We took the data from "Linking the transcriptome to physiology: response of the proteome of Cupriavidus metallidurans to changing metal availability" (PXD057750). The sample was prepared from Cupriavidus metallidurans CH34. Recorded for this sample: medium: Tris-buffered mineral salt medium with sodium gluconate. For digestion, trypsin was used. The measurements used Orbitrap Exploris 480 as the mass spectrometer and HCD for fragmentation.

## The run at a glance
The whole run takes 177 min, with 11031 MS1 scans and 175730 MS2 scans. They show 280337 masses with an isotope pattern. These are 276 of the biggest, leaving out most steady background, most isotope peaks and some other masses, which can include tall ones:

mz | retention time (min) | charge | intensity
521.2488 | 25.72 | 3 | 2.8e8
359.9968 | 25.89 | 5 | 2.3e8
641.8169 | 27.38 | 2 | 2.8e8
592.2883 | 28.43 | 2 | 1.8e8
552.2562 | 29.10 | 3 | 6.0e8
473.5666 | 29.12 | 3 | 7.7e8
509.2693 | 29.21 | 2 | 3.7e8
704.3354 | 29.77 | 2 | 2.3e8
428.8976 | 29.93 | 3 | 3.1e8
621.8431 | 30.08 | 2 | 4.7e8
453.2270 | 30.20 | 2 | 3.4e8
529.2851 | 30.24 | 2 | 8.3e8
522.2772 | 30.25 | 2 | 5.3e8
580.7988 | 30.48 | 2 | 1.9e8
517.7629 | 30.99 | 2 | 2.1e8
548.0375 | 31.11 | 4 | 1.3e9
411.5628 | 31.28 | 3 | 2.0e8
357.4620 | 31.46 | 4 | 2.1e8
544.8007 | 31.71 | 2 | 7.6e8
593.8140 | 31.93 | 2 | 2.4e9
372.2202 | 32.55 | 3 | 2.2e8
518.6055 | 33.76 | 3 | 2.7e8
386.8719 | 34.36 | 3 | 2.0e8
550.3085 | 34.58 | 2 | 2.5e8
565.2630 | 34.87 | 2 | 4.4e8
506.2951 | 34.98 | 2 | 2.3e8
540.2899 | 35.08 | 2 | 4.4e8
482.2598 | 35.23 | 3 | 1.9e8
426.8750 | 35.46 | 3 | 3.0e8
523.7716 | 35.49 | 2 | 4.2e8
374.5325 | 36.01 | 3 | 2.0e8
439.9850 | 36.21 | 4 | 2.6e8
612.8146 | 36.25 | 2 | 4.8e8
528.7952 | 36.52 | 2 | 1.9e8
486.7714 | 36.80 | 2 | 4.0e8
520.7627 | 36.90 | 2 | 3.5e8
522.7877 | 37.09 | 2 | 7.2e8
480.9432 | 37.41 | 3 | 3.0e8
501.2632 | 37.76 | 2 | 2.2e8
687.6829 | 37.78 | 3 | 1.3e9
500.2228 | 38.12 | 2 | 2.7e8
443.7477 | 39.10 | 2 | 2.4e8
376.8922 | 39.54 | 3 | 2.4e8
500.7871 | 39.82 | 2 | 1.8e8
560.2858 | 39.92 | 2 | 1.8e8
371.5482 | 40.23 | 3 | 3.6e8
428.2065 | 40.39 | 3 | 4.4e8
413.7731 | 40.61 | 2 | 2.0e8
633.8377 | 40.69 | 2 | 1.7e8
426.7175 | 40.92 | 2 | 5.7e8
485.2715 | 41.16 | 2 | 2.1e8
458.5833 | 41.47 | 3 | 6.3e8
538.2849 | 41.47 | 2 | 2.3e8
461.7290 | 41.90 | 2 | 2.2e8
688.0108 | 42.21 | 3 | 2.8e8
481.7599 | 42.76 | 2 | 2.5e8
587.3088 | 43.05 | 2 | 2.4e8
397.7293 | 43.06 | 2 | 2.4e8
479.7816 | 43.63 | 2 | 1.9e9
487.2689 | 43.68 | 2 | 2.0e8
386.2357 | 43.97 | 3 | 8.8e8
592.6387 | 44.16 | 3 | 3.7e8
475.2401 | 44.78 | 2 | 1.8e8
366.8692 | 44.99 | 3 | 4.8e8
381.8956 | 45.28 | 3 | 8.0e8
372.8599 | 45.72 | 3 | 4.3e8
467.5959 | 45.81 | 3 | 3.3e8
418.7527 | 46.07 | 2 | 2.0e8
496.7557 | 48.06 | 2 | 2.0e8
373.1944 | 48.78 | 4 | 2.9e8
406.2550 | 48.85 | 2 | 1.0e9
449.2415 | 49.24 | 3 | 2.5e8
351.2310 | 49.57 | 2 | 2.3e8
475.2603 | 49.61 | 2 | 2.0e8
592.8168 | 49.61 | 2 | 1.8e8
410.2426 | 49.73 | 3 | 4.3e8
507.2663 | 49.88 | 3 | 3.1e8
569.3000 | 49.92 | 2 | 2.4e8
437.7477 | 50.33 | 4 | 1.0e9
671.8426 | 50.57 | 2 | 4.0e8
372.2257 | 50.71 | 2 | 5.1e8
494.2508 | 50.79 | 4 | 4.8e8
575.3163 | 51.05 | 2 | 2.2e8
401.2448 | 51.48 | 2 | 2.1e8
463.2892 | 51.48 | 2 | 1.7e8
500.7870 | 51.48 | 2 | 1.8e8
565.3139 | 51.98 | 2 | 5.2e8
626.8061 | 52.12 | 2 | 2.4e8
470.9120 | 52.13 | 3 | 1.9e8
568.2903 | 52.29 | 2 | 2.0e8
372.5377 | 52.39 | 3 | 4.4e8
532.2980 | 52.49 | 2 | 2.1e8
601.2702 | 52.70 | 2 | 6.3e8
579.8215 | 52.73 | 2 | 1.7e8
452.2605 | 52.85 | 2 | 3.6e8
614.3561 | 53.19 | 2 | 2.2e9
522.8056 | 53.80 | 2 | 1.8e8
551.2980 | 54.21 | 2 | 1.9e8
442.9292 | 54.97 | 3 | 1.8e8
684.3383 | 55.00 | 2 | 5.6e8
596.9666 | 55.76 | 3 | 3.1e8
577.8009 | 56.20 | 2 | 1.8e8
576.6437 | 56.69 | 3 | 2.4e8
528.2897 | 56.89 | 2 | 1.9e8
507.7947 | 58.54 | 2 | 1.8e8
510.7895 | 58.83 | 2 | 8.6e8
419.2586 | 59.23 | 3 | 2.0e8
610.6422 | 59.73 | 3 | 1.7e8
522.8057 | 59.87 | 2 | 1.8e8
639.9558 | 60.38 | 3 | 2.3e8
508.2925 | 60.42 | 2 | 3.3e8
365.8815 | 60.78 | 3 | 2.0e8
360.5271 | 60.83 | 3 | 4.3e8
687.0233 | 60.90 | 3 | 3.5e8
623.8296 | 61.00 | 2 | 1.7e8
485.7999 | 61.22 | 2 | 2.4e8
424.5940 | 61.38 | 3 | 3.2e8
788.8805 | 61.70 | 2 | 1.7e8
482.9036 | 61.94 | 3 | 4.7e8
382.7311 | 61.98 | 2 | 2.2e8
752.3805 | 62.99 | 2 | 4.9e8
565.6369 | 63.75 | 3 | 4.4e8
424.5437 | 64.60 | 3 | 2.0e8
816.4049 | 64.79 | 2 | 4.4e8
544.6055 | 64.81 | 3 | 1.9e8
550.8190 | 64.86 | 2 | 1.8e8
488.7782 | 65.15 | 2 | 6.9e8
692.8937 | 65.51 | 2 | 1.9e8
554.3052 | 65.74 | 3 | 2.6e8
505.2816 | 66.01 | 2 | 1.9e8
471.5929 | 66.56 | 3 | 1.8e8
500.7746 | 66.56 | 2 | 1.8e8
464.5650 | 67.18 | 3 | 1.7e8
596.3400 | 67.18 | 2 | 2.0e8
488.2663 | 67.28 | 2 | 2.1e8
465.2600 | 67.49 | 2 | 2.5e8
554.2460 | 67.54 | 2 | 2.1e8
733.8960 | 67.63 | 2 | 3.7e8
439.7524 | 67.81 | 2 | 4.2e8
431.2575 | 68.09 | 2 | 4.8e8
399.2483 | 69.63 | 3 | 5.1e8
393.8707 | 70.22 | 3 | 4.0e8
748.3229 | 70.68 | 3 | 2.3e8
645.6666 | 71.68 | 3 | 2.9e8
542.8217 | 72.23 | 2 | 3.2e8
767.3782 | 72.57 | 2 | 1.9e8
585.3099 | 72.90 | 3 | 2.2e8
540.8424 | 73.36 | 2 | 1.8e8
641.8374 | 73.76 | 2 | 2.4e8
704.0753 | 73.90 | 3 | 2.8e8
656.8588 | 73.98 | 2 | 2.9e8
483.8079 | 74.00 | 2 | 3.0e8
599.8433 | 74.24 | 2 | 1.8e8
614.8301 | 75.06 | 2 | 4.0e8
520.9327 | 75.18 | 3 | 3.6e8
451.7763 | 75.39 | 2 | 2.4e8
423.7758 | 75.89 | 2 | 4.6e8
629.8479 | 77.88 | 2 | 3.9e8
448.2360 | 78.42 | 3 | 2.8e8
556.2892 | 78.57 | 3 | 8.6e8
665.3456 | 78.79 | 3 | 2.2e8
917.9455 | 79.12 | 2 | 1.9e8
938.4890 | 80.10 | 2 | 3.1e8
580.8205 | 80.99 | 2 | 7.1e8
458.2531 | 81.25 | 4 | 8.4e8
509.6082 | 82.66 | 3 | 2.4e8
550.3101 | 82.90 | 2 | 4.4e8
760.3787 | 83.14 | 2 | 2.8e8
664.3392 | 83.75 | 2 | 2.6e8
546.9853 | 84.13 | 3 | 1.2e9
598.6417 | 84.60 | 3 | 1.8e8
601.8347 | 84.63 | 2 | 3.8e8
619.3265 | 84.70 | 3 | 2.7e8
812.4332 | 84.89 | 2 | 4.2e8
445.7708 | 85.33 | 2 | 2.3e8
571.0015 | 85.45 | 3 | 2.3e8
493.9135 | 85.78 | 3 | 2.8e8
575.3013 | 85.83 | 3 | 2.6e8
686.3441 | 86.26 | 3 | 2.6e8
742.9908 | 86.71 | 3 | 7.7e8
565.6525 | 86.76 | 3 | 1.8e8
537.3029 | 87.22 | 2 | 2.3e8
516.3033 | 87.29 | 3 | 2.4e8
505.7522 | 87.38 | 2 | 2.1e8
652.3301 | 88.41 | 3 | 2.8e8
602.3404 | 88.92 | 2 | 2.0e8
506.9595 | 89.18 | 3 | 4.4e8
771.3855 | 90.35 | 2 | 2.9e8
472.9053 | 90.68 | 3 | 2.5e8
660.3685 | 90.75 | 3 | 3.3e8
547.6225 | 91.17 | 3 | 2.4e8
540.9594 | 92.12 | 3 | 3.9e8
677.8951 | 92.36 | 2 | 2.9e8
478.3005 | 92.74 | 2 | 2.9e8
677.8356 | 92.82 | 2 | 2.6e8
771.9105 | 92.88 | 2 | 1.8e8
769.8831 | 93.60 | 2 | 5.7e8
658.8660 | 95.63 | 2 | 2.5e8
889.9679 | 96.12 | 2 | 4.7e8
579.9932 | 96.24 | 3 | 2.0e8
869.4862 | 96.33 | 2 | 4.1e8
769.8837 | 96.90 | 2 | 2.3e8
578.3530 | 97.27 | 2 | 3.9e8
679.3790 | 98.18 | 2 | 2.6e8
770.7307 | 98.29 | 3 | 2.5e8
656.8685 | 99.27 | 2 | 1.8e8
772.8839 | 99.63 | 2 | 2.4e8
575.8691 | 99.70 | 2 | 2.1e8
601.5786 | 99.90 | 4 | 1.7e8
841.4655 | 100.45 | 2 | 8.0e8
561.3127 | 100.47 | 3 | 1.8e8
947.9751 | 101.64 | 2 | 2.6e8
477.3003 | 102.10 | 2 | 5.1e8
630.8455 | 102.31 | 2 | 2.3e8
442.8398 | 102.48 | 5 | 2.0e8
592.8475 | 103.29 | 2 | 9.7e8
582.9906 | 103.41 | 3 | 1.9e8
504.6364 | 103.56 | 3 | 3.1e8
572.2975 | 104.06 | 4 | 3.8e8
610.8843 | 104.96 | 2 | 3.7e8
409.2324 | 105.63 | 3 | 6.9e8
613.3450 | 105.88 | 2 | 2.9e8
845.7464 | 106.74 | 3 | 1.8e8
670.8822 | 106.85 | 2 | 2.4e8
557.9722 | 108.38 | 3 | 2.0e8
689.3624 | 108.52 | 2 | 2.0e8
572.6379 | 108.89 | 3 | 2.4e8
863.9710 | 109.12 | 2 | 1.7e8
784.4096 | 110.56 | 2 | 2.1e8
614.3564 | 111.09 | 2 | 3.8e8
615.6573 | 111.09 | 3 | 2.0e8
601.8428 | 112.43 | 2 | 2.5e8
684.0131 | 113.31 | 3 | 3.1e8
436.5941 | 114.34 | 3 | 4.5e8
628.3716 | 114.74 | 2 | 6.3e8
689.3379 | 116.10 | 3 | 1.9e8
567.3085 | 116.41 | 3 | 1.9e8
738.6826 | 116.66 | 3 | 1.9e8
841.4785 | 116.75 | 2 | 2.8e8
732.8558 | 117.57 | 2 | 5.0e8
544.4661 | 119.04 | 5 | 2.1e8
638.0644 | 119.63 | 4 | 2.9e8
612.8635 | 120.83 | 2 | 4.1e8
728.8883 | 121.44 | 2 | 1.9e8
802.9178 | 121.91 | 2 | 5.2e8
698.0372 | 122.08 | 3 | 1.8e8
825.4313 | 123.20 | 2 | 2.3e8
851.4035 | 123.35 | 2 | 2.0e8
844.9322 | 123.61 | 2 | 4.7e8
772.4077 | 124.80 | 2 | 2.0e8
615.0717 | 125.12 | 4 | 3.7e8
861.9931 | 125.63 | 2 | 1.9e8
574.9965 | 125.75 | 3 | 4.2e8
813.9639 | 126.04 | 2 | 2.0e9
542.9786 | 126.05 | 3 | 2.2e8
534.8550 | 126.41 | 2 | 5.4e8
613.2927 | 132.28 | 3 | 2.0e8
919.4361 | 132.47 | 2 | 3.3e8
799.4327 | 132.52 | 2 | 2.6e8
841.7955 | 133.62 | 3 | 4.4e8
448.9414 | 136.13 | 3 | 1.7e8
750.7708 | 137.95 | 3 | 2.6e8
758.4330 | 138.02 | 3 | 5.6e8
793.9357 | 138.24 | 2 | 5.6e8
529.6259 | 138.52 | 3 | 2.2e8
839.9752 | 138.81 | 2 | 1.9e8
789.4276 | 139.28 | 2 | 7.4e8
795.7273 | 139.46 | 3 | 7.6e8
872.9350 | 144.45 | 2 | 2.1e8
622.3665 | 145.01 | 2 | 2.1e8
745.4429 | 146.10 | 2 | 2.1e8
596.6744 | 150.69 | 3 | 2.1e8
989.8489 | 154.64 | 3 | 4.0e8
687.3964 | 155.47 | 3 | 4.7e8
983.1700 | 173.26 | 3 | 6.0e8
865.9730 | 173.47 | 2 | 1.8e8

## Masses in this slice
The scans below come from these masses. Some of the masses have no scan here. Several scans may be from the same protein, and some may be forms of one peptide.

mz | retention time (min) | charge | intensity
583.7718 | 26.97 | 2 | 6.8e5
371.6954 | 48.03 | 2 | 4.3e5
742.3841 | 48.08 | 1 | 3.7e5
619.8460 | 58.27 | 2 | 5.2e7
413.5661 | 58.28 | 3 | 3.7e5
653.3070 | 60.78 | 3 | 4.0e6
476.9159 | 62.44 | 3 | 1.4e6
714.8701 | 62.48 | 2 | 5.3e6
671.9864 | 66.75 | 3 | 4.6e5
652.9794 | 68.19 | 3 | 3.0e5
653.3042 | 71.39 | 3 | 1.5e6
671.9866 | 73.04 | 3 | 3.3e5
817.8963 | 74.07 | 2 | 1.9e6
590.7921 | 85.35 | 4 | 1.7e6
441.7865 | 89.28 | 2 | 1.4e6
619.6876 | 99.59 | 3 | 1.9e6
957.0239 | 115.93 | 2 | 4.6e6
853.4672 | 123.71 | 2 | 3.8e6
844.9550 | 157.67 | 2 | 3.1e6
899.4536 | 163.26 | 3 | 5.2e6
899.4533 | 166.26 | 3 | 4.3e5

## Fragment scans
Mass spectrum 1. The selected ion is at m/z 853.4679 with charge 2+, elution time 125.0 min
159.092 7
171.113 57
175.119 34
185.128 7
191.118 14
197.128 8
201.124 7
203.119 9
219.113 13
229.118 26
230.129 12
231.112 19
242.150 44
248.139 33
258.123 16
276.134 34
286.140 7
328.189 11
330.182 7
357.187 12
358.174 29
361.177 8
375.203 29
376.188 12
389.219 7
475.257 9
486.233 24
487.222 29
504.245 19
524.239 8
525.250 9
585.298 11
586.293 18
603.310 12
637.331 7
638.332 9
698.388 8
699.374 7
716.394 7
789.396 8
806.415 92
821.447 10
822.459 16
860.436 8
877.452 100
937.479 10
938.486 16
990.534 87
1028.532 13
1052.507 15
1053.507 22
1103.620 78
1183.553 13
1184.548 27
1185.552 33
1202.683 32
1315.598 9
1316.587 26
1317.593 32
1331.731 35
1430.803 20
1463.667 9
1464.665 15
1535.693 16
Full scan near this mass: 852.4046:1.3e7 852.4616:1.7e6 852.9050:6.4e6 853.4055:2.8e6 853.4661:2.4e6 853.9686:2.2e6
Identified fragments: {"175.12": "y1", "475.26": "y5", "806.42": "y8", "877.45": "y9", "990.53": "y10", "1103.62": "y11", "1202.68": "y12", "1331.73": "y13", "1430.80": "y14", "276.13": "b2", "375.20": "b3", "504.25": "b4", "603.31": "b5", "716.39": "b6", "789.40": "y8-17", "258.12": "b2-18", "358.17": "b3-17", "486.23": "b4-18", "487.22": "b4-17", "585.30": "b5-18", "698.39": "b6-18", "699.37": "b6-17", "248.14": "a2", "185.13": "IA internal", "201.12": "VE-28 internal", "229.12": "VE internal", "328.19": "VEV internal", "376.19": "FVE internal"}
Candidate: QFVEVLIAPSFSAAAR
Posterior probability: 0.99
Competing matches: n/a

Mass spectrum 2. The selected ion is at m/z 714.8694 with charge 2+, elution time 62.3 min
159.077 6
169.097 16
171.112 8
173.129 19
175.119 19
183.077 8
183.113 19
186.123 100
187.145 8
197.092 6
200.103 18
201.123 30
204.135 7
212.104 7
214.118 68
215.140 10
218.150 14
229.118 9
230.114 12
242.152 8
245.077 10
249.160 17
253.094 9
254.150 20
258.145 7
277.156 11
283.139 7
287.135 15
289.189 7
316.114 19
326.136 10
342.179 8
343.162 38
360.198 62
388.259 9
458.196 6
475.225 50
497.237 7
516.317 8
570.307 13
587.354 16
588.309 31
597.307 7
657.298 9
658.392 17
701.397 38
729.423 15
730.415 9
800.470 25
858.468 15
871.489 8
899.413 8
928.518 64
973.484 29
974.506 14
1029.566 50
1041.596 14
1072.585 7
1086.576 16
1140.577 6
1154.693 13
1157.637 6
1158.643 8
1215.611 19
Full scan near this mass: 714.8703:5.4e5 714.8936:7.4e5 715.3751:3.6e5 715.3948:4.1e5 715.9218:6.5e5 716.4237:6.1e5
Identified fragments: {"218.15": "y2", "388.26": "y4", "516.32": "y5", "587.35": "y6", "658.39": "y7", "729.42": "y8", "858.47": "y9", "973.48": "y10", "1086.58": "y11", "1215.61": "y12", "214.12": "b2", "343.16": "b3", "201.12": "y2-17", "197.09": "b2-17", "326.14": "b3-17", "186.12": "a2", "316.11": "DEA internal", "342.18": "AAAQ internal"}
Candidate: NVELDEAAAQAVAK
Posterior probability: 0.99
Competing matches: n/a

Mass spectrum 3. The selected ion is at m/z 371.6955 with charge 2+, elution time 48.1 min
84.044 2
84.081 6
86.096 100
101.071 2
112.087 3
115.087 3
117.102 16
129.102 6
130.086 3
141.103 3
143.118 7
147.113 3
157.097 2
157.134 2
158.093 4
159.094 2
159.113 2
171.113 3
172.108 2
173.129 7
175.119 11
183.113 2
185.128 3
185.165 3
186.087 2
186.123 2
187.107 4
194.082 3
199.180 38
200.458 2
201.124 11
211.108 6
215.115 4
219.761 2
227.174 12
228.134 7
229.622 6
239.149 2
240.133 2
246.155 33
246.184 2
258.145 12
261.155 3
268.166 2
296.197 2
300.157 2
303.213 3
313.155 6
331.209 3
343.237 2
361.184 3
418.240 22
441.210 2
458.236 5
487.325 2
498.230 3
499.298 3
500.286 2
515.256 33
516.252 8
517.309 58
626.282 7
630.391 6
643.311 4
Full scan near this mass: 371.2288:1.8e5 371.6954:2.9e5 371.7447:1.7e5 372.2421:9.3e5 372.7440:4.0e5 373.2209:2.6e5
Identified fragments: {"175.12": "y1", "246.16": "y2", "361.18": "y3", "458.24": "y4", "229.62": "y4^2", "515.26": "y5", "643.31": "y6", "228.13": "b2", "158.09": "y1-17", "441.21": "y4-17", "498.23": "y5-17", "626.28": "y6-17", "313.16": "y6-18^2", "211.11": "b2-17", "84.04": "Q-17 immonium", "101.07": "Q immonium", "112.09": "R-17 immonium"}
Candidate: VQGPDAR
Posterior probability: 0.99
Competing matches: n/a

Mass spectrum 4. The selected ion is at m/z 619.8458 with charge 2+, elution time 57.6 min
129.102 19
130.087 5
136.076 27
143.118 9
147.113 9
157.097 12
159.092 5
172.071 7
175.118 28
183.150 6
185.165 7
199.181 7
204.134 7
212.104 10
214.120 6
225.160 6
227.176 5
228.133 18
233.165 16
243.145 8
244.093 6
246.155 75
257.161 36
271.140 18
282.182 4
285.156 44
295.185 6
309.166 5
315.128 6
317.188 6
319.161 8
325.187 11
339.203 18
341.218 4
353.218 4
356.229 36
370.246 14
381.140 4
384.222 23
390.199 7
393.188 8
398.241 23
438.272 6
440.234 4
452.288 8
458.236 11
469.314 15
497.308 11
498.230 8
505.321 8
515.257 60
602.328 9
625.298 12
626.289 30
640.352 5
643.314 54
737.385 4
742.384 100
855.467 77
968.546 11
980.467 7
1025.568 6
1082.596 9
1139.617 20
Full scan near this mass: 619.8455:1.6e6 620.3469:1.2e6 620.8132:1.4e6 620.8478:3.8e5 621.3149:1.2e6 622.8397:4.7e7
Relative to scan 3, the neutral mass is about 496.30 Da heavier. The peaks in common include that scan's y1, y2, y4, y5 and y6.
Identified fragments: {"175.12": "y1", "246.16": "y2", "458.24": "y4", "515.26": "y5", "643.31": "y6", "742.38": "y7", "855.47": "y8", "968.55": "y9", "1025.57": "y10", "1082.60": "y11", "1139.62": "y12", "157.10": "b2", "214.12": "b3", "271.14": "b4", "384.22": "b5", "497.31": "b6", "498.23": "y5-17", "625.30": "y6-18", "626.29": "y6-17", "129.10": "a2", "243.15": "a4", "356.23": "a5", "469.31": "a6", "172.07": "GGG internal", "199.18": "LL-28 internal", "227.18": "LL internal", "228.13": "VQ internal", "285.16": "VQG internal", "341.22": "LVQ internal", "398.24": "LVQG internal"}
Candidate: VGGGLLVQGPDAR
Posterior probability: 0.99
Competing matches: n/a

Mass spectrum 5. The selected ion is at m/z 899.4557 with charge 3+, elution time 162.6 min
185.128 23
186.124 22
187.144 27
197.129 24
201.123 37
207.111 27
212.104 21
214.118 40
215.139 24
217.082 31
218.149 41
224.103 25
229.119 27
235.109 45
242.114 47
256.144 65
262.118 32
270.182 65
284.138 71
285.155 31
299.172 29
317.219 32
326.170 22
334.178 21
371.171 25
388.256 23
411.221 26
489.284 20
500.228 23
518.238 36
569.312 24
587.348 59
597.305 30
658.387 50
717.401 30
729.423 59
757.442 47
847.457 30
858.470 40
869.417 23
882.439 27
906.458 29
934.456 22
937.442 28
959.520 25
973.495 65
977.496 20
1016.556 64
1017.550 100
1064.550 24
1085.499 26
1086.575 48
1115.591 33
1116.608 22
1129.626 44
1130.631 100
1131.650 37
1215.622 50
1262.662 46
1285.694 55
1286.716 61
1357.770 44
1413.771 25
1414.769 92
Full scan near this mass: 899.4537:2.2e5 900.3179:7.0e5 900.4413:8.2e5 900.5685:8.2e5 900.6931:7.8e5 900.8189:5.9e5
Against scan 2, the neutral mass is about 1267.62 Da heavier. Shared peaks include that scan's y4, y6, y7, y8, y9, y10, y11 and y12.
Identified fragments: {"218.15": "y2", "317.22": "y3", "388.26": "y4", "587.35": "y6", "658.39": "y7", "729.42": "y8", "858.47": "y9", "973.50": "y10", "1086.58": "y11", "1215.62": "y12", "217.08": "b2", "201.12": "y2-17", "214.12": "AAA internal", "262.12": "FGG internal", "299.17": "QAV internal"}
Candidate: TDSTSAFGGIIAFNVELDEAAAQAVAK
Posterior probability: 0.90
Competing matches: n/a

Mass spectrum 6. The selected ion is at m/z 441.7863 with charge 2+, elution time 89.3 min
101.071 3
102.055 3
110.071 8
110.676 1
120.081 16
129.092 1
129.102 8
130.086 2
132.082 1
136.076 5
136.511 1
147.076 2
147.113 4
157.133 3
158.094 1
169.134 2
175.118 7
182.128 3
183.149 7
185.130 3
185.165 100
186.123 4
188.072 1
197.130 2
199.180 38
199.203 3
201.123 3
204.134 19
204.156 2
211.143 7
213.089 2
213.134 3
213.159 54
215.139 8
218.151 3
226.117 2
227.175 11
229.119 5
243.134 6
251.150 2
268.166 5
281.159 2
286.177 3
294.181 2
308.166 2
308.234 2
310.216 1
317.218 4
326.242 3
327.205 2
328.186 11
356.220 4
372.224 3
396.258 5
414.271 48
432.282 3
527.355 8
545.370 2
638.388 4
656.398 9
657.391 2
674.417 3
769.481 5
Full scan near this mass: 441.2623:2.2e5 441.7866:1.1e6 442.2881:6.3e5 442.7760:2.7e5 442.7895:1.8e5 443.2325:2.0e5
Identified fragments: {"147.11": "y1", "204.13": "y2", "317.22": "y3", "414.27": "y4", "527.36": "y5", "656.40": "y6", "769.48": "y7", "227.18": "b2", "356.22": "b3", "129.10": "y1-18", "130.09": "y1-17", "186.12": "y2-18", "396.26": "y4-18", "638.39": "y6-18", "199.18": "a2", "268.17": "PLG internal", "102.06": "E immonium"}
Candidate: LLEIPLGK
Posterior probability: 0.99
Competing matches: n/a

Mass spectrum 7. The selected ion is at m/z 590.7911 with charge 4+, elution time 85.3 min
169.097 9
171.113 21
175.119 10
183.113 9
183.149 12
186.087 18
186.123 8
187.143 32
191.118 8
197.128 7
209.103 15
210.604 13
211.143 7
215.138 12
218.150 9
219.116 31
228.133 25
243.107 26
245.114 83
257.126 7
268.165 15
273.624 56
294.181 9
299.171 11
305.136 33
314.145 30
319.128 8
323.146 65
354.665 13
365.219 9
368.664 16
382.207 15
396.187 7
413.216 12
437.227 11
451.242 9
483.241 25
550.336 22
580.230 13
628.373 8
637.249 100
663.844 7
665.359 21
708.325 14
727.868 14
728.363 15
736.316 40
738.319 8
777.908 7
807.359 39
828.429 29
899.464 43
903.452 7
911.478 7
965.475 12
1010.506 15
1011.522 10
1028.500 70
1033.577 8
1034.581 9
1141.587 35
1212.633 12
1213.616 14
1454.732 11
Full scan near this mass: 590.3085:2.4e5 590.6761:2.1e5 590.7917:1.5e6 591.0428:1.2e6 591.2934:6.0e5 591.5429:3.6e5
Identified fragments: {"294.18": "y2", "365.22": "y3", "183.11": "y3^2", "550.34": "y4", "665.36": "y5", "828.43": "y6", "899.46": "y7", "1028.50": "y8", "1141.59": "y9", "1212.63": "y10", "663.84": "y11^2", "1454.73": "y13", "727.87": "y13^2", "209.10": "b2", "323.15": "b3", "210.60": "b4^2", "580.23": "b5", "637.25": "b6", "319.13": "b6^2", "736.32": "b7", "368.66": "b7^2", "807.36": "b8", "1010.51": "y8-18", "305.14": "b3-18", "708.33": "a7", "171.11": "VA internal", "186.09": "AN internal", "228.13": "GVA internal", "257.13": "ANA internal", "299.17": "NAL internal", "314.15": "GANA internal", "728.36": "y13^2 isotope"}
Candidate: HANPC[+57.0215]GVAVGANALEAYDK[+57.0215]AFK
Posterior probability: 0.90
Competing matches: n/a

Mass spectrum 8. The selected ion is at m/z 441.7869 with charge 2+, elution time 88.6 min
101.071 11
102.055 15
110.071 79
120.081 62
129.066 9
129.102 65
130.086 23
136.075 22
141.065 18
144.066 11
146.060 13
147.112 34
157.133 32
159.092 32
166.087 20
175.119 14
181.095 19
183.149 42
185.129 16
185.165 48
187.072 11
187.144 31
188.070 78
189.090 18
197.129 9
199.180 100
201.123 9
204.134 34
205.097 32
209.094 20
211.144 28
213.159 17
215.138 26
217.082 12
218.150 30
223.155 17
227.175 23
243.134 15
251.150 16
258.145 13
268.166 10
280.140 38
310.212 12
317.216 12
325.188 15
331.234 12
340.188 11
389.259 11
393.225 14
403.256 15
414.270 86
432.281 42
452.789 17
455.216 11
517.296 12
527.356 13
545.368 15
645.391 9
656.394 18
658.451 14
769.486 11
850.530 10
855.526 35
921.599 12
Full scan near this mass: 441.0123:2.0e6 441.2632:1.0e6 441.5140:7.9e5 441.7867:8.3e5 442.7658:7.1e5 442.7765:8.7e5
Same precursor as scan 6. Shared peaks include that scan's b2, y1, y2, y3, y4, y5, y6 and y7.
Identified fragments: {"147.11": "y1", "204.13": "y2", "317.22": "y3", "414.27": "y4", "527.36": "y5", "656.39": "y6", "769.49": "y7", "227.18": "b2", "129.10": "y1-18", "130.09": "y1-17", "199.18": "a2", "268.17": "PLG internal", "340.19": "EIP internal", "102.06": "E immonium"}
Candidate: LLEIPLGK
Posterior probability: 0.99
Competing matches: n/a

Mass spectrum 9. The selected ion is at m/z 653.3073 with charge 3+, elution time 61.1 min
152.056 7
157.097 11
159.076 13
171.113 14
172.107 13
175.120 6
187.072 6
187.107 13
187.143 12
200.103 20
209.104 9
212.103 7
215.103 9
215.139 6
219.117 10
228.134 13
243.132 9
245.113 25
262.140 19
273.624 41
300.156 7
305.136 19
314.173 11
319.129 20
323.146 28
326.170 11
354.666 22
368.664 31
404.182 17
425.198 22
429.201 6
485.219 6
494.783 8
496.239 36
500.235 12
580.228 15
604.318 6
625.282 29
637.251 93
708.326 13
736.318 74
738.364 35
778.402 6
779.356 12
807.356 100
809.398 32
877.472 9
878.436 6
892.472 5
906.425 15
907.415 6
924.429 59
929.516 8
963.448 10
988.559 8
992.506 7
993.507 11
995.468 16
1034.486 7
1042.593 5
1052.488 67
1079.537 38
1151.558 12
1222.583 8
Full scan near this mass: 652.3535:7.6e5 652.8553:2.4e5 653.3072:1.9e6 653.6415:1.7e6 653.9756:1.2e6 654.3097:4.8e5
Against scan 7, this peptide measures about 402.24 Da lighter. The peaks in common include that scan's b2, b3, b5, b6, b6^2, b7, b7^2 and b8. Shifted by that mass: that scan's y13 to 1052.49 (y10 here).
Identified fragments: {"262.14": "y2", "496.24": "y4", "625.28": "y5", "738.36": "y6", "809.40": "y7", "924.43": "y8", "995.47": "y9", "1052.49": "y10", "1151.56": "y11", "209.10": "b2", "323.15": "b3", "580.23": "b5", "637.25": "b6", "319.13": "b6^2", "736.32": "b7", "368.66": "b7^2", "807.36": "b8", "404.18": "b8^2", "906.43": "b9", "963.45": "b10", "1034.49": "b11", "245.11": "y2-17", "305.14": "b3-18", "708.33": "a7", "779.36": "a8", "157.10": "GV internal", "159.08": "AN[+0.9840]-28 internal", "171.11": "VA internal", "187.07": "AN[+0.9840] internal", "212.10": "NP internal", "215.14": "LE-28 internal", "228.13": "GVA internal", "243.13": "LE internal", "300.16": "N[+0.9840]AL internal", "314.17": "ALE internal", "429.20": "N[+0.9840]ALE internal", "485.22": "PC[+57.0215]GVA internal"}
Candidate: HANPC[+57.0215]GVAVGAN[+0.9840]ALEAYDK
Posterior probability: 0.99
Competing matches: n/a

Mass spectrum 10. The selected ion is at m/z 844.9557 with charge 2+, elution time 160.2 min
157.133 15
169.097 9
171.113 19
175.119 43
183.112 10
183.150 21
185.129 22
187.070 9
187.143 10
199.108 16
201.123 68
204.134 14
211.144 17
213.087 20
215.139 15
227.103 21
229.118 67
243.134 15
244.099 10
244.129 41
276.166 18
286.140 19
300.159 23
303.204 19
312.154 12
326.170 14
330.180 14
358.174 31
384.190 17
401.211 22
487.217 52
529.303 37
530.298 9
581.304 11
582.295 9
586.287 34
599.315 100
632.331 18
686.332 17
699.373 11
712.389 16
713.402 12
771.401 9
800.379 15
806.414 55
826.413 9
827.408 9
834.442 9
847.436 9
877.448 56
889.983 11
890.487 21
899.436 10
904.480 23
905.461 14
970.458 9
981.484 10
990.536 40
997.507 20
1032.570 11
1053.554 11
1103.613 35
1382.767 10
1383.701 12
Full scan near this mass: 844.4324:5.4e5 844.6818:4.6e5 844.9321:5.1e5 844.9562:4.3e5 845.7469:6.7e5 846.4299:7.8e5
Against scan 1, the neutral mass is about 17.02 Da lighter. The peaks in common include scan 1's y1, y8, y9, y10 and y11. Shifted by that mass: that scan's b3 to 358.17, b4 to 487.22, b5 to 586.29, b6 to 699.37.
Identified fragments: {"175.12": "y1", "806.41": "y8", "877.45": "y9", "990.54": "y10", "1103.61": "y11", "358.17": "b3", "487.22": "b4", "586.29": "b5", "699.37": "b6", "330.18": "a3"}
Candidate: [-17.0265]-QFVEVLIAPSFSAAAR
Posterior probability: 0.90
Competing matches: n/a

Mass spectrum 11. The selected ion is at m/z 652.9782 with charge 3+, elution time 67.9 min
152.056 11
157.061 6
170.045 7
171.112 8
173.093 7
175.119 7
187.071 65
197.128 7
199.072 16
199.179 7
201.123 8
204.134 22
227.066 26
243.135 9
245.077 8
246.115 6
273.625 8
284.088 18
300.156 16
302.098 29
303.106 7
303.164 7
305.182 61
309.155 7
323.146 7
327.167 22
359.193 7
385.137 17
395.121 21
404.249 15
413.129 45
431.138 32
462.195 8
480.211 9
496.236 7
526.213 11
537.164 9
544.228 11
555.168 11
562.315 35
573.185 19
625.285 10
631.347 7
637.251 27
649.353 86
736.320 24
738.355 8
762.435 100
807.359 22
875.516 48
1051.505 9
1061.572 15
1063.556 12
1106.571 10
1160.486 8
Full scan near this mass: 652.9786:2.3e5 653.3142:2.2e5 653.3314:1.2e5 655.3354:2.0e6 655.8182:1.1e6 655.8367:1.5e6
Relative to scan 9, the neutral mass is about 0.99 Da lighter. The peaks in common include scan 9's b3, b6, b7, b8, y4 and y5. Moved by the same mass: scan 9's y10 to 1051.51.
Identified fragments: {"496.24": "y4", "625.29": "y5", "1051.51": "y10", "323.15": "b3", "637.25": "b6", "736.32": "b7", "807.36": "b8"}
Candidate: HANPC[+57.0215]GVAVGANALEAYDK
Posterior probability: 0.90
Competing matches: n/a

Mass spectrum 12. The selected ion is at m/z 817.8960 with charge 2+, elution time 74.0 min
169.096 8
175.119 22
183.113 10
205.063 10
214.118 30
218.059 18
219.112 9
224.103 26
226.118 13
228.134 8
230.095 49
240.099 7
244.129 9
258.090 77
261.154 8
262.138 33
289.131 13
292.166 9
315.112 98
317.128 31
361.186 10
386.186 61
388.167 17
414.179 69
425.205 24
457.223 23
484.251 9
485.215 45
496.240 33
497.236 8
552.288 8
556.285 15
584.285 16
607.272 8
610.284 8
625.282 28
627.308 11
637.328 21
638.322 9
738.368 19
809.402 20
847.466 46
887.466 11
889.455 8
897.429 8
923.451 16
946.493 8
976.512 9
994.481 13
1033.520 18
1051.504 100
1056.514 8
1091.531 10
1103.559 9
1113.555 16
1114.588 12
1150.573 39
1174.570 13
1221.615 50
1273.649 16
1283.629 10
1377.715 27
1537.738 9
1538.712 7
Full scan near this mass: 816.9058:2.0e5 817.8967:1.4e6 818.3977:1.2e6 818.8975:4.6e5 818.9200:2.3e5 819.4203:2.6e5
Compared with scan 11, this peptide measures about 322.14 Da lighter. Shared peaks include scan 11's y4, y5 and y10. Moved by the same mass: scan 11's b6 to 315.11 (b3 here), b7 to 414.18 (b4 here), b8 to 485.22 (b5 here).
Identified fragments: {"262.14": "y2", "425.21": "y3", "496.24": "y4", "625.28": "y5", "738.37": "y6", "809.40": "y7", "923.45": "y8", "994.48": "y9", "1051.50": "y10", "1150.57": "y11", "1221.62": "y12", "1377.72": "y14", "1537.74": "y15", "258.09": "b2", "315.11": "b3", "414.18": "b4", "485.22": "b5", "584.29": "b6", "897.43": "b10", "244.13": "y2-18", "607.27": "y5-18", "230.10": "a2", "386.19": "a4", "457.22": "a5", "218.06": "C[+57.0215]G internal", "228.13": "GVA internal", "317.13": "C[+57.0215]GV internal", "388.17": "C[+57.0215]GVA internal"}
Candidate: PC[+57.0215]GVAVGANALEAYDK
Posterior probability: 0.99
Competing matches: n/a

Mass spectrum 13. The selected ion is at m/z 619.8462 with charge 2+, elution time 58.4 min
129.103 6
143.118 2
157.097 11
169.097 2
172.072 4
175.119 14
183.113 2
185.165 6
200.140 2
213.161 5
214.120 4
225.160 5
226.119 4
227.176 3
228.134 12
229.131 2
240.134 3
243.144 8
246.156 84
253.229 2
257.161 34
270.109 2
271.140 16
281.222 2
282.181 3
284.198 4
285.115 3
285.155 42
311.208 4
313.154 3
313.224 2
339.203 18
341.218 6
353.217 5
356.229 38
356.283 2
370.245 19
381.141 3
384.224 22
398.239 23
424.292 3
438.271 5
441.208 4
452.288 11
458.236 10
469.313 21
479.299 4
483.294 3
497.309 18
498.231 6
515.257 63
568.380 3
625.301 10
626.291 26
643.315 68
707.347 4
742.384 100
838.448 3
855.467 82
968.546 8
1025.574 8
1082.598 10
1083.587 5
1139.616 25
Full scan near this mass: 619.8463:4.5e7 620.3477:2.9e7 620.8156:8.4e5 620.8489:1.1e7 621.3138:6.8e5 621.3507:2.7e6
Same precursor as scan 4. The peaks in common include scan 4's y5, y6, y7, y8, y9, y10, y11 and y12.
Identified fragments: {"175.12": "y1", "246.16": "y2", "458.24": "y4", "515.26": "y5", "643.32": "y6", "742.38": "y7", "855.47": "y8", "968.55": "y9", "1025.57": "y10", "1082.60": "y11", "1139.62": "y12", "157.10": "b2", "214.12": "b3", "271.14": "b4", "384.22": "b5", "497.31": "b6", "229.13": "y2-17", "441.21": "y4-17", "498.23": "y5-17", "625.30": "y6-18", "626.29": "y6-17", "313.15": "y6-18^2", "838.45": "y8-17", "479.30": "b6-18", "129.10": "a2", "243.14": "a4", "356.23": "a5", "469.31": "a6", "172.07": "GGG internal", "185.17": "LV-28 internal", "200.14": "VQ-28 internal", "213.16": "LV internal", "227.18": "LL internal", "228.13": "VQ internal", "270.11": "GPD internal", "284.20": "GLL internal", "285.16": "VQG internal", "341.22": "LVQ internal", "398.24": "LVQG internal"}
Candidate: VGGGLLVQGPDAR
Posterior probability: 0.99
Competing matches: n/a

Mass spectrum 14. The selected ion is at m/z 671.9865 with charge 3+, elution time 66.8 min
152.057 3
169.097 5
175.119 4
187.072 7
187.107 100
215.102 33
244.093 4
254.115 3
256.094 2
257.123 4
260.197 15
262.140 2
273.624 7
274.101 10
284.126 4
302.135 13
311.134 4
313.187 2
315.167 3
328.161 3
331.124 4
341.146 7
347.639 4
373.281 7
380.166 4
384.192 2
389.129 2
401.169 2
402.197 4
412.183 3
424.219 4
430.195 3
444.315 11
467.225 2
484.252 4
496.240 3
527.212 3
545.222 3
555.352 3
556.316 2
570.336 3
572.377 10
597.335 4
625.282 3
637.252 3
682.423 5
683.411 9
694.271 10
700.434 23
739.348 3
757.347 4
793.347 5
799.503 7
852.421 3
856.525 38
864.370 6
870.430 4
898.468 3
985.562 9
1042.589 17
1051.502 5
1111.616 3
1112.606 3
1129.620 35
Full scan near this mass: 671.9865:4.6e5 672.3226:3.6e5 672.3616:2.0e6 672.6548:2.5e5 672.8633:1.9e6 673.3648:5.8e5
Identified fragments: {"262.14": "y2", "496.24": "y4", "625.28": "y5", "1051.50": "y10", "380.17": "b3", "637.25": "b5", "694.27": "b6", "347.64": "b6^2", "793.35": "b7", "864.37": "b8"}
Candidate: [+57.0215]-HANPC[+57.0215]GVAVGANALEAYDK
Posterior probability: 0.35
Competing matches: H[+57.0215]ANPC[+57.0215]GVAVGANALEAYDK, probability 0.05
The fragments leave the site open.

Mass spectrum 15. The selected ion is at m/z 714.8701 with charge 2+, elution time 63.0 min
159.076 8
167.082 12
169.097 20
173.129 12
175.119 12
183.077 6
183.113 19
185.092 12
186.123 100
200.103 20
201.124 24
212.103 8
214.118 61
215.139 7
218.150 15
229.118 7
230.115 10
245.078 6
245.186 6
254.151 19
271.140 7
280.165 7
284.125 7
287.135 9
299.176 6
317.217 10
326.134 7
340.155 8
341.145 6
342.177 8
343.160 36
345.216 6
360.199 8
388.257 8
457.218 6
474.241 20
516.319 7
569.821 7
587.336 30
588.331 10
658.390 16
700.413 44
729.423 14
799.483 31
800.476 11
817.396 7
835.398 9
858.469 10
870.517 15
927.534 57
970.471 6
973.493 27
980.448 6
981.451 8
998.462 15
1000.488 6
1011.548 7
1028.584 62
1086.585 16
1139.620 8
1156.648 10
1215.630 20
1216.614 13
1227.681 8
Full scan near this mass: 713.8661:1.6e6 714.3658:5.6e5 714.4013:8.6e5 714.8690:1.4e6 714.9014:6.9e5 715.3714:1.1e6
Same precursor as scan 2. The peaks in common include scan 2's y4, y5, y7, y8, y9, y10, y11 and y12.
Identified fragments: {"218.15": "y2", "317.22": "y3", "388.26": "y4", "516.32": "y5", "658.39": "y7", "729.42": "y8", "858.47": "y9", "973.49": "y10", "1086.59": "y11", "1215.63": "y12", "214.12": "b2", "343.16": "b3", "201.12": "y2-17", "326.13": "b3-17", "186.12": "a2", "271.14": "AAQ internal", "342.18": "AAAQ internal"}
Candidate: NVELDEAAAQAVAK
Posterior probability: 0.99
Competing matches: n/a

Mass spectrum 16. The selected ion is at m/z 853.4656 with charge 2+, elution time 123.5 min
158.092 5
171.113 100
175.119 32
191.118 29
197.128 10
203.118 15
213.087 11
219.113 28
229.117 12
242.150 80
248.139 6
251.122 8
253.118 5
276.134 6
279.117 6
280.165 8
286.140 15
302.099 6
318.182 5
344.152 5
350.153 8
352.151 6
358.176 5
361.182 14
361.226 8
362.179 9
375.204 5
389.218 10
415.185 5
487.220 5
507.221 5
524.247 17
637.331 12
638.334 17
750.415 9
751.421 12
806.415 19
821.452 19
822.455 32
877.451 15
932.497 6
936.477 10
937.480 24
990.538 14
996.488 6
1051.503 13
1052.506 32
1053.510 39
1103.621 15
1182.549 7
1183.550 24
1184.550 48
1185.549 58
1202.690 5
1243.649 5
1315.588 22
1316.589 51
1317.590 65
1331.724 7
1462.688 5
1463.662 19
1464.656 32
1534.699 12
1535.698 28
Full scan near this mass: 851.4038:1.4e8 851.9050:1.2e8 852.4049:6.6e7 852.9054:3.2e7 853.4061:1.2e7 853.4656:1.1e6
The same precursor as scan 1, but 2 min earlier. The peaks in common include that scan's b3, y1, y8, y9, y10, y11, y12 and y13.
Identified fragments: {"175.12": "y1", "806.42": "y8", "877.45": "y9", "990.54": "y10", "1103.62": "y11", "1202.69": "y12", "1331.72": "y13", "276.13": "b2", "375.20": "b3", "158.09": "y1-17", "358.18": "b3-17", "487.22": "b4-17", "248.14": "a2"}
Candidate: QFVEVLIAPSFSAAAR
Posterior probability: 0.90
Competing matches: n/a

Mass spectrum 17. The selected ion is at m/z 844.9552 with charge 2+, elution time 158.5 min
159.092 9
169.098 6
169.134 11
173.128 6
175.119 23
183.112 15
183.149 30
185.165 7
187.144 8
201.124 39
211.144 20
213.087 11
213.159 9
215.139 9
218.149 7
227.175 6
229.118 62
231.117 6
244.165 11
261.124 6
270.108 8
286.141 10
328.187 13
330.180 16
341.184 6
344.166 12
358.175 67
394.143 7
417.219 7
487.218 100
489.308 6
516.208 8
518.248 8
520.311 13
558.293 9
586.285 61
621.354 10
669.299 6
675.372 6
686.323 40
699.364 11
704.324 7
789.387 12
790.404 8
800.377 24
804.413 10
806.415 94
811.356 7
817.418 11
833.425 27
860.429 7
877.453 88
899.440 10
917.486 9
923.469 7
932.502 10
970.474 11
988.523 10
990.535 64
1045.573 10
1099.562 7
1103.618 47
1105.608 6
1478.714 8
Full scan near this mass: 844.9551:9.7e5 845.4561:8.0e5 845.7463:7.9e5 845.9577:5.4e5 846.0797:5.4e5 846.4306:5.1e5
Same precursor as scan 10, but 2 min earlier. Recurring here: scan 10's b4, b5, b6, y1, y8, y9, y10 and y11.
Identified fragments: {"175.12": "y1", "806.42": "y8", "877.45": "y9", "990.54": "y10", "1103.62": "y11", "358.18": "b3", "487.22": "b4", "586.29": "b5", "699.36": "b6", "789.39": "y8-17", "860.43": "y9-17", "330.18": "a3", "558.29": "a5", "169.10": "AP internal", "185.17": "VL-28 internal", "201.12": "VE-28 internal", "213.16": "VL internal", "227.18": "LI internal", "229.12": "VE internal", "328.19": "VEV internal"}
Candidate: [-17.0265]-QFVEVLIAPSFSAAAR
Posterior probability: 0.90
Competing matches: n/a

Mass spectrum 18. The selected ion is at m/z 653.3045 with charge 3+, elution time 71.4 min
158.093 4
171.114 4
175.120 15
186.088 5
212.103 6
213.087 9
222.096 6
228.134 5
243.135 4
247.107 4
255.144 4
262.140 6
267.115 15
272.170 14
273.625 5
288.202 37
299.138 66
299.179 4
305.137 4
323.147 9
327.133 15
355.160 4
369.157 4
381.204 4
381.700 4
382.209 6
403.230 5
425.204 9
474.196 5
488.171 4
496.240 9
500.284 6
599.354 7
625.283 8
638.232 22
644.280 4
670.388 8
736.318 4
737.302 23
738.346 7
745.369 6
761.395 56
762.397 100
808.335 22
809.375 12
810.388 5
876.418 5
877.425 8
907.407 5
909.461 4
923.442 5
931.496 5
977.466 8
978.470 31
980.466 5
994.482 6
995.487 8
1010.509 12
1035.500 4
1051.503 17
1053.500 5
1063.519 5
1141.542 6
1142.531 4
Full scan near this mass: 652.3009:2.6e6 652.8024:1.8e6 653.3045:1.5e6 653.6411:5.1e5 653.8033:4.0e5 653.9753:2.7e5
Identified fragments: {"262.14": "y2", "425.20": "y3", "496.24": "y4", "625.28": "y5", "923.44": "y8", "994.48": "y9", "1051.50": "y10", "638.23": "b6", "737.30": "b7", "369.16": "b7^2", "808.34": "b8", "907.41": "b9", "977.47": "y9-17", "809.38": "y16-17^2", "228.13": "GVA internal"}
Candidate: HAN[+0.9840]PC[+57.0215]GVAVGANALEAYDK
Posterior probability: 0.40
Competing matches: n/a

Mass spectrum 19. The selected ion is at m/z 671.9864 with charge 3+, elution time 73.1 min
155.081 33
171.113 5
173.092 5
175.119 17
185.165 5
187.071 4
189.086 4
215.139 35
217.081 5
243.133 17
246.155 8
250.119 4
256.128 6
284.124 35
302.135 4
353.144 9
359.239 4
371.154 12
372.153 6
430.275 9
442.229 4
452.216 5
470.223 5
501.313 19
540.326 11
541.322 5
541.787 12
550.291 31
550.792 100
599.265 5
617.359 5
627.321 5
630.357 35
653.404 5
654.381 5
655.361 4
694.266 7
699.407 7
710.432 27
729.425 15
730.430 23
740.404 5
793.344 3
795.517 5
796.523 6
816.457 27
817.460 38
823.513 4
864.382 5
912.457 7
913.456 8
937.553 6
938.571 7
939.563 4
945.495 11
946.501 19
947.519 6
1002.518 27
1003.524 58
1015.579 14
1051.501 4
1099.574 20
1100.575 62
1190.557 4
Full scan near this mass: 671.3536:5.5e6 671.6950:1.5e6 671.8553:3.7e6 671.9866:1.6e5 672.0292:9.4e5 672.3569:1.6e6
Identified fragments: {"1051.50": "y10", "694.27": "b6", "793.34": "b7", "864.38": "b8"}
Candidate: [+57.0215]-HANPC[+57.0215]GVAVGANALEAYDK
Posterior probability: 0.25
Competing matches: n/a

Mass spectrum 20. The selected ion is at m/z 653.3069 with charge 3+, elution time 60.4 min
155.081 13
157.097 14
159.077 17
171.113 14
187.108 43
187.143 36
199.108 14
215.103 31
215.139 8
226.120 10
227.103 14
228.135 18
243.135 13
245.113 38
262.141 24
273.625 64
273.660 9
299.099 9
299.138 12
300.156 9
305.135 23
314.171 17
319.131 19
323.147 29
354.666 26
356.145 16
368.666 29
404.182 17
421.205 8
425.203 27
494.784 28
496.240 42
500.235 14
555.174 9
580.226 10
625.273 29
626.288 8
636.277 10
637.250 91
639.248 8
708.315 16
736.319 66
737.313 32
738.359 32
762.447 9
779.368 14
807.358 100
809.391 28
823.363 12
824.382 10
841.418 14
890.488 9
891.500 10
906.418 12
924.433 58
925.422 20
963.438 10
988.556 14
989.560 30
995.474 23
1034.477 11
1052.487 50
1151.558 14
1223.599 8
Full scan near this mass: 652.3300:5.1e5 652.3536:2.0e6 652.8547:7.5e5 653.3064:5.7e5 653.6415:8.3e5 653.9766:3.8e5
The same precursor as scan 9. The peaks in common include that scan's y4, y5, y6, y7, y8, y9, y10 and y11.
Identified fragments: {"262.14": "y2", "425.20": "y3", "496.24": "y4", "625.27": "y5", "738.36": "y6", "809.39": "y7", "924.43": "y8", "995.47": "y9", "1052.49": "y10", "1151.56": "y11", "323.15": "b3", "580.23": "b5", "637.25": "b6", "319.13": "b6^2", "736.32": "b7", "368.67": "b7^2", "807.36": "b8", "404.18": "b8^2", "906.42": "b9", "963.44": "b10", "1034.48": "b11", "245.11": "y2-17", "305.14": "b3-18", "157.10": "GV internal", "171.11": "VA internal", "215.14": "LE-28 internal", "228.14": "GVA internal", "243.14": "LE internal", "300.16": "N[+0.9840]AL internal", "314.17": "ALE internal"}
Candidate: HANPC[+57.0215]GVAVGAN[+0.9840]ALEAYDK
Posterior probability: 0.99
Competing matches: n/a

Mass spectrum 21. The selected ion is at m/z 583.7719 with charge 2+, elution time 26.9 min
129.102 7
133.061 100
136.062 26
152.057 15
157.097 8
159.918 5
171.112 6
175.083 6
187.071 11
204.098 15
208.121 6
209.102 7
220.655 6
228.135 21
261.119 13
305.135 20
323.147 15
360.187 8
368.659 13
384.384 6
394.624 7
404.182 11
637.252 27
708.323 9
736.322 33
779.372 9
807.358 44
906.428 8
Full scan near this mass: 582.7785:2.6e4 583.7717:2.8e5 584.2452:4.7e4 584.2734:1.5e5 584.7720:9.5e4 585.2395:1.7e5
Compared with scan 11, the neutral mass is about 790.38 Da lighter. Shared peaks include scan 11's b3, b6, b7 and b8. Shifted by that mass: scan 11's y10 to 261.12 (y3 here).
Identified fragments: {"133.06": "y1", "204.10": "y2", "261.12": "y3", "360.19": "y4", "209.10": "b2", "323.15": "b3", "637.25": "b6", "736.32": "b7", "368.66": "b7^2", "807.36": "b8", "404.18": "b8^2", "906.43": "b9", "187.07": "y2-17", "305.14": "b3-18", "708.32": "a7", "129.10": "GV-28 internal", "157.10": "GV internal", "171.11": "VA internal", "228.14": "GVA internal"}
Candidate: HANPC[+57.0215]GVAVGAN
Posterior probability: 0.99
Competing matches: n/a

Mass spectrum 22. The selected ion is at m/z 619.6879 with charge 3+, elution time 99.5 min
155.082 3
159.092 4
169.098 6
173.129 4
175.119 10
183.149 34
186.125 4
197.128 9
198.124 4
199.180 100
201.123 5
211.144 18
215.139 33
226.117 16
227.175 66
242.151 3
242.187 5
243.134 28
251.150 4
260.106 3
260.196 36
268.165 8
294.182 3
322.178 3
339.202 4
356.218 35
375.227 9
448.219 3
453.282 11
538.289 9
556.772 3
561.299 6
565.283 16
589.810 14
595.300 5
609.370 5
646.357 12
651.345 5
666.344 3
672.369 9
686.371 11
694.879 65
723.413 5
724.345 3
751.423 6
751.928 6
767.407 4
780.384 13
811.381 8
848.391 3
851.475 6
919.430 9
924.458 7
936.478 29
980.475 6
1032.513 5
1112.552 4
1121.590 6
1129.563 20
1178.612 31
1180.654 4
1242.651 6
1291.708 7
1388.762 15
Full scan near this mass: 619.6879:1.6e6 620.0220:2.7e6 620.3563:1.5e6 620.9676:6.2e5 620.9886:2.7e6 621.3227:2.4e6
Relative to scan 8, this peptide measures about 974.48 Da heavier. The peaks in common include scan 8's b2. Shifted by that mass: scan 8's y1 to 1121.59 (y9 here), y2 to 1178.61 (y10 here), y3 to 1291.71 (y11 here), y4 to 1388.76 (y12 here).
Identified fragments: {"260.20": "y2", "375.23": "y3", "538.29": "y4", "666.34": "y5", "780.38": "y6", "936.48": "y8", "1121.59": "y9", "561.30": "y9^2", "1178.61": "y10", "589.81": "y10^2", "1291.71": "y11", "646.36": "y11^2", "1388.76": "y12", "694.88": "y12^2", "751.42": "y13^2", "227.18": "b2", "356.22": "b3", "242.19": "y2-18", "686.37": "y12-17^2", "199.18": "a2", "183.15": "IP-28 internal", "211.14": "IP internal", "215.14": "LE-28 internal", "243.13": "LE internal", "268.17": "PLG internal", "453.28": "PLGK[+57.0215] internal", "609.37": "PLGK[+57.0215]GV internal", "751.93": "y13^2 isotope"}
Candidate: LLEIPLGK[+57.0215]GVNQYDLK
Posterior probability: 0.75
Competing matches: n/a

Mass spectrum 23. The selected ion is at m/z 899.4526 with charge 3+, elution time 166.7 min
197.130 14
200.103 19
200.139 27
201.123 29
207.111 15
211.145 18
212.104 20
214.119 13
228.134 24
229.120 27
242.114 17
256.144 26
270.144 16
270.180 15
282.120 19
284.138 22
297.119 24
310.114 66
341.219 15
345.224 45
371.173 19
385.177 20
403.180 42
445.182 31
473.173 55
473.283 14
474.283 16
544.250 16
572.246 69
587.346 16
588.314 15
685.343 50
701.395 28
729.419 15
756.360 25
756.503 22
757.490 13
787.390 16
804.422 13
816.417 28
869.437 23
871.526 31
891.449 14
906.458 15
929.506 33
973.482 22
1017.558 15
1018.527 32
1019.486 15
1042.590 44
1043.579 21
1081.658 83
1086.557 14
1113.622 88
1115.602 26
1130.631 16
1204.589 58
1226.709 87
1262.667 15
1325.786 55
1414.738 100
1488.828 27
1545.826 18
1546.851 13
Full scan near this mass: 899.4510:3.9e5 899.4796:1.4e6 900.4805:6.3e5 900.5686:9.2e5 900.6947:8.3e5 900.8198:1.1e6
The same precursor as scan 5, but 4 min later. Shared peaks include scan 5's y6, y8 and y10.
Identified fragments: {"587.35": "y6", "729.42": "y8", "973.48": "y10", "200.14": "y2-18", "201.12": "y2-17"}
Candidate: TDSTSAFGGIIAFNVELDEAAAQAVAK
Posterior probability: 0.60
Competing matches: n/a

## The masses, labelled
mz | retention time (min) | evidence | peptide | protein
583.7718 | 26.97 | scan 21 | HANPC[+57.0215]GVAVGAN | purH
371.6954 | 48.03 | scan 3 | VQGPDAR | purH
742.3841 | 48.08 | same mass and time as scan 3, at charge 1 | VQGPDAR | purH
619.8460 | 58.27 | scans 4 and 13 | VGGGLLVQGPDAR | purH
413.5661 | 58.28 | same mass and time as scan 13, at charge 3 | VGGGLLVQGPDAR | purH
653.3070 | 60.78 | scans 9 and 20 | HANPC[+57.0215]GVAVGAN[+0.9840]ALEAYDK | purH
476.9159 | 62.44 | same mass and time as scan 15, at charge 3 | NVELDEAAAQAVAK | purH
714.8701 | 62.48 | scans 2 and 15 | NVELDEAAAQAVAK | purH
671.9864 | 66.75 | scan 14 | [+57.0215]-HANPC[+57.0215]GVAVGANALEAYDK (only a guess) | purH, if the peptide is right
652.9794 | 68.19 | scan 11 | HANPC[+57.0215]GVAVGANALEAYDK | purH
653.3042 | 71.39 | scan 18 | HAN[+0.9840]PC[+57.0215]GVAVGANALEAYDK (only a guess) | purH, if the peptide is right
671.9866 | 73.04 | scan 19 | [+57.0215]-HANPC[+57.0215]GVAVGANALEAYDK (only a guess) | purH, if the peptide is right
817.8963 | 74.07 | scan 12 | PC[+57.0215]GVAVGANALEAYDK | purH
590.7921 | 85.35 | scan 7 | HANPC[+57.0215]GVAVGANALEAYDK[+57.0215]AFK | purH
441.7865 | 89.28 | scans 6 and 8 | LLEIPLGK | purH
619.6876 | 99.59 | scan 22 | LLEIPLGK[+57.0215]GVNQYDLK (uncertain) | purH, if the peptide is right
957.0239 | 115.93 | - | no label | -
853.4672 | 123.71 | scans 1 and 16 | QFVEVLIAPSFSAAAR | purH
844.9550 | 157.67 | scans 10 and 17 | [-17.0265]-QFVEVLIAPSFSAAAR | purH
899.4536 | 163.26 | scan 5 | TDSTSAFGGIIAFNVELDEAAAQAVAK | purH
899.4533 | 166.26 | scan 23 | TDSTSAFGGIIAFNVELDEAAAQAVAK (uncertain) | purH, if the peptide is right

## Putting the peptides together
- Scans 1, 2, 3, 4, 5, 6, 7, 8, 9, 10, 11, 12, 13, 15, 16, 17, 20 and 21: 10 peptides of Bifunctional purine biosynthesis protein PurH (purH, Q1LRB3). These scans cover residues 285-349, 360-367 and 377-389 of its 524 residues. Scans 14, 18, 19, 22 and 23 may belong here too.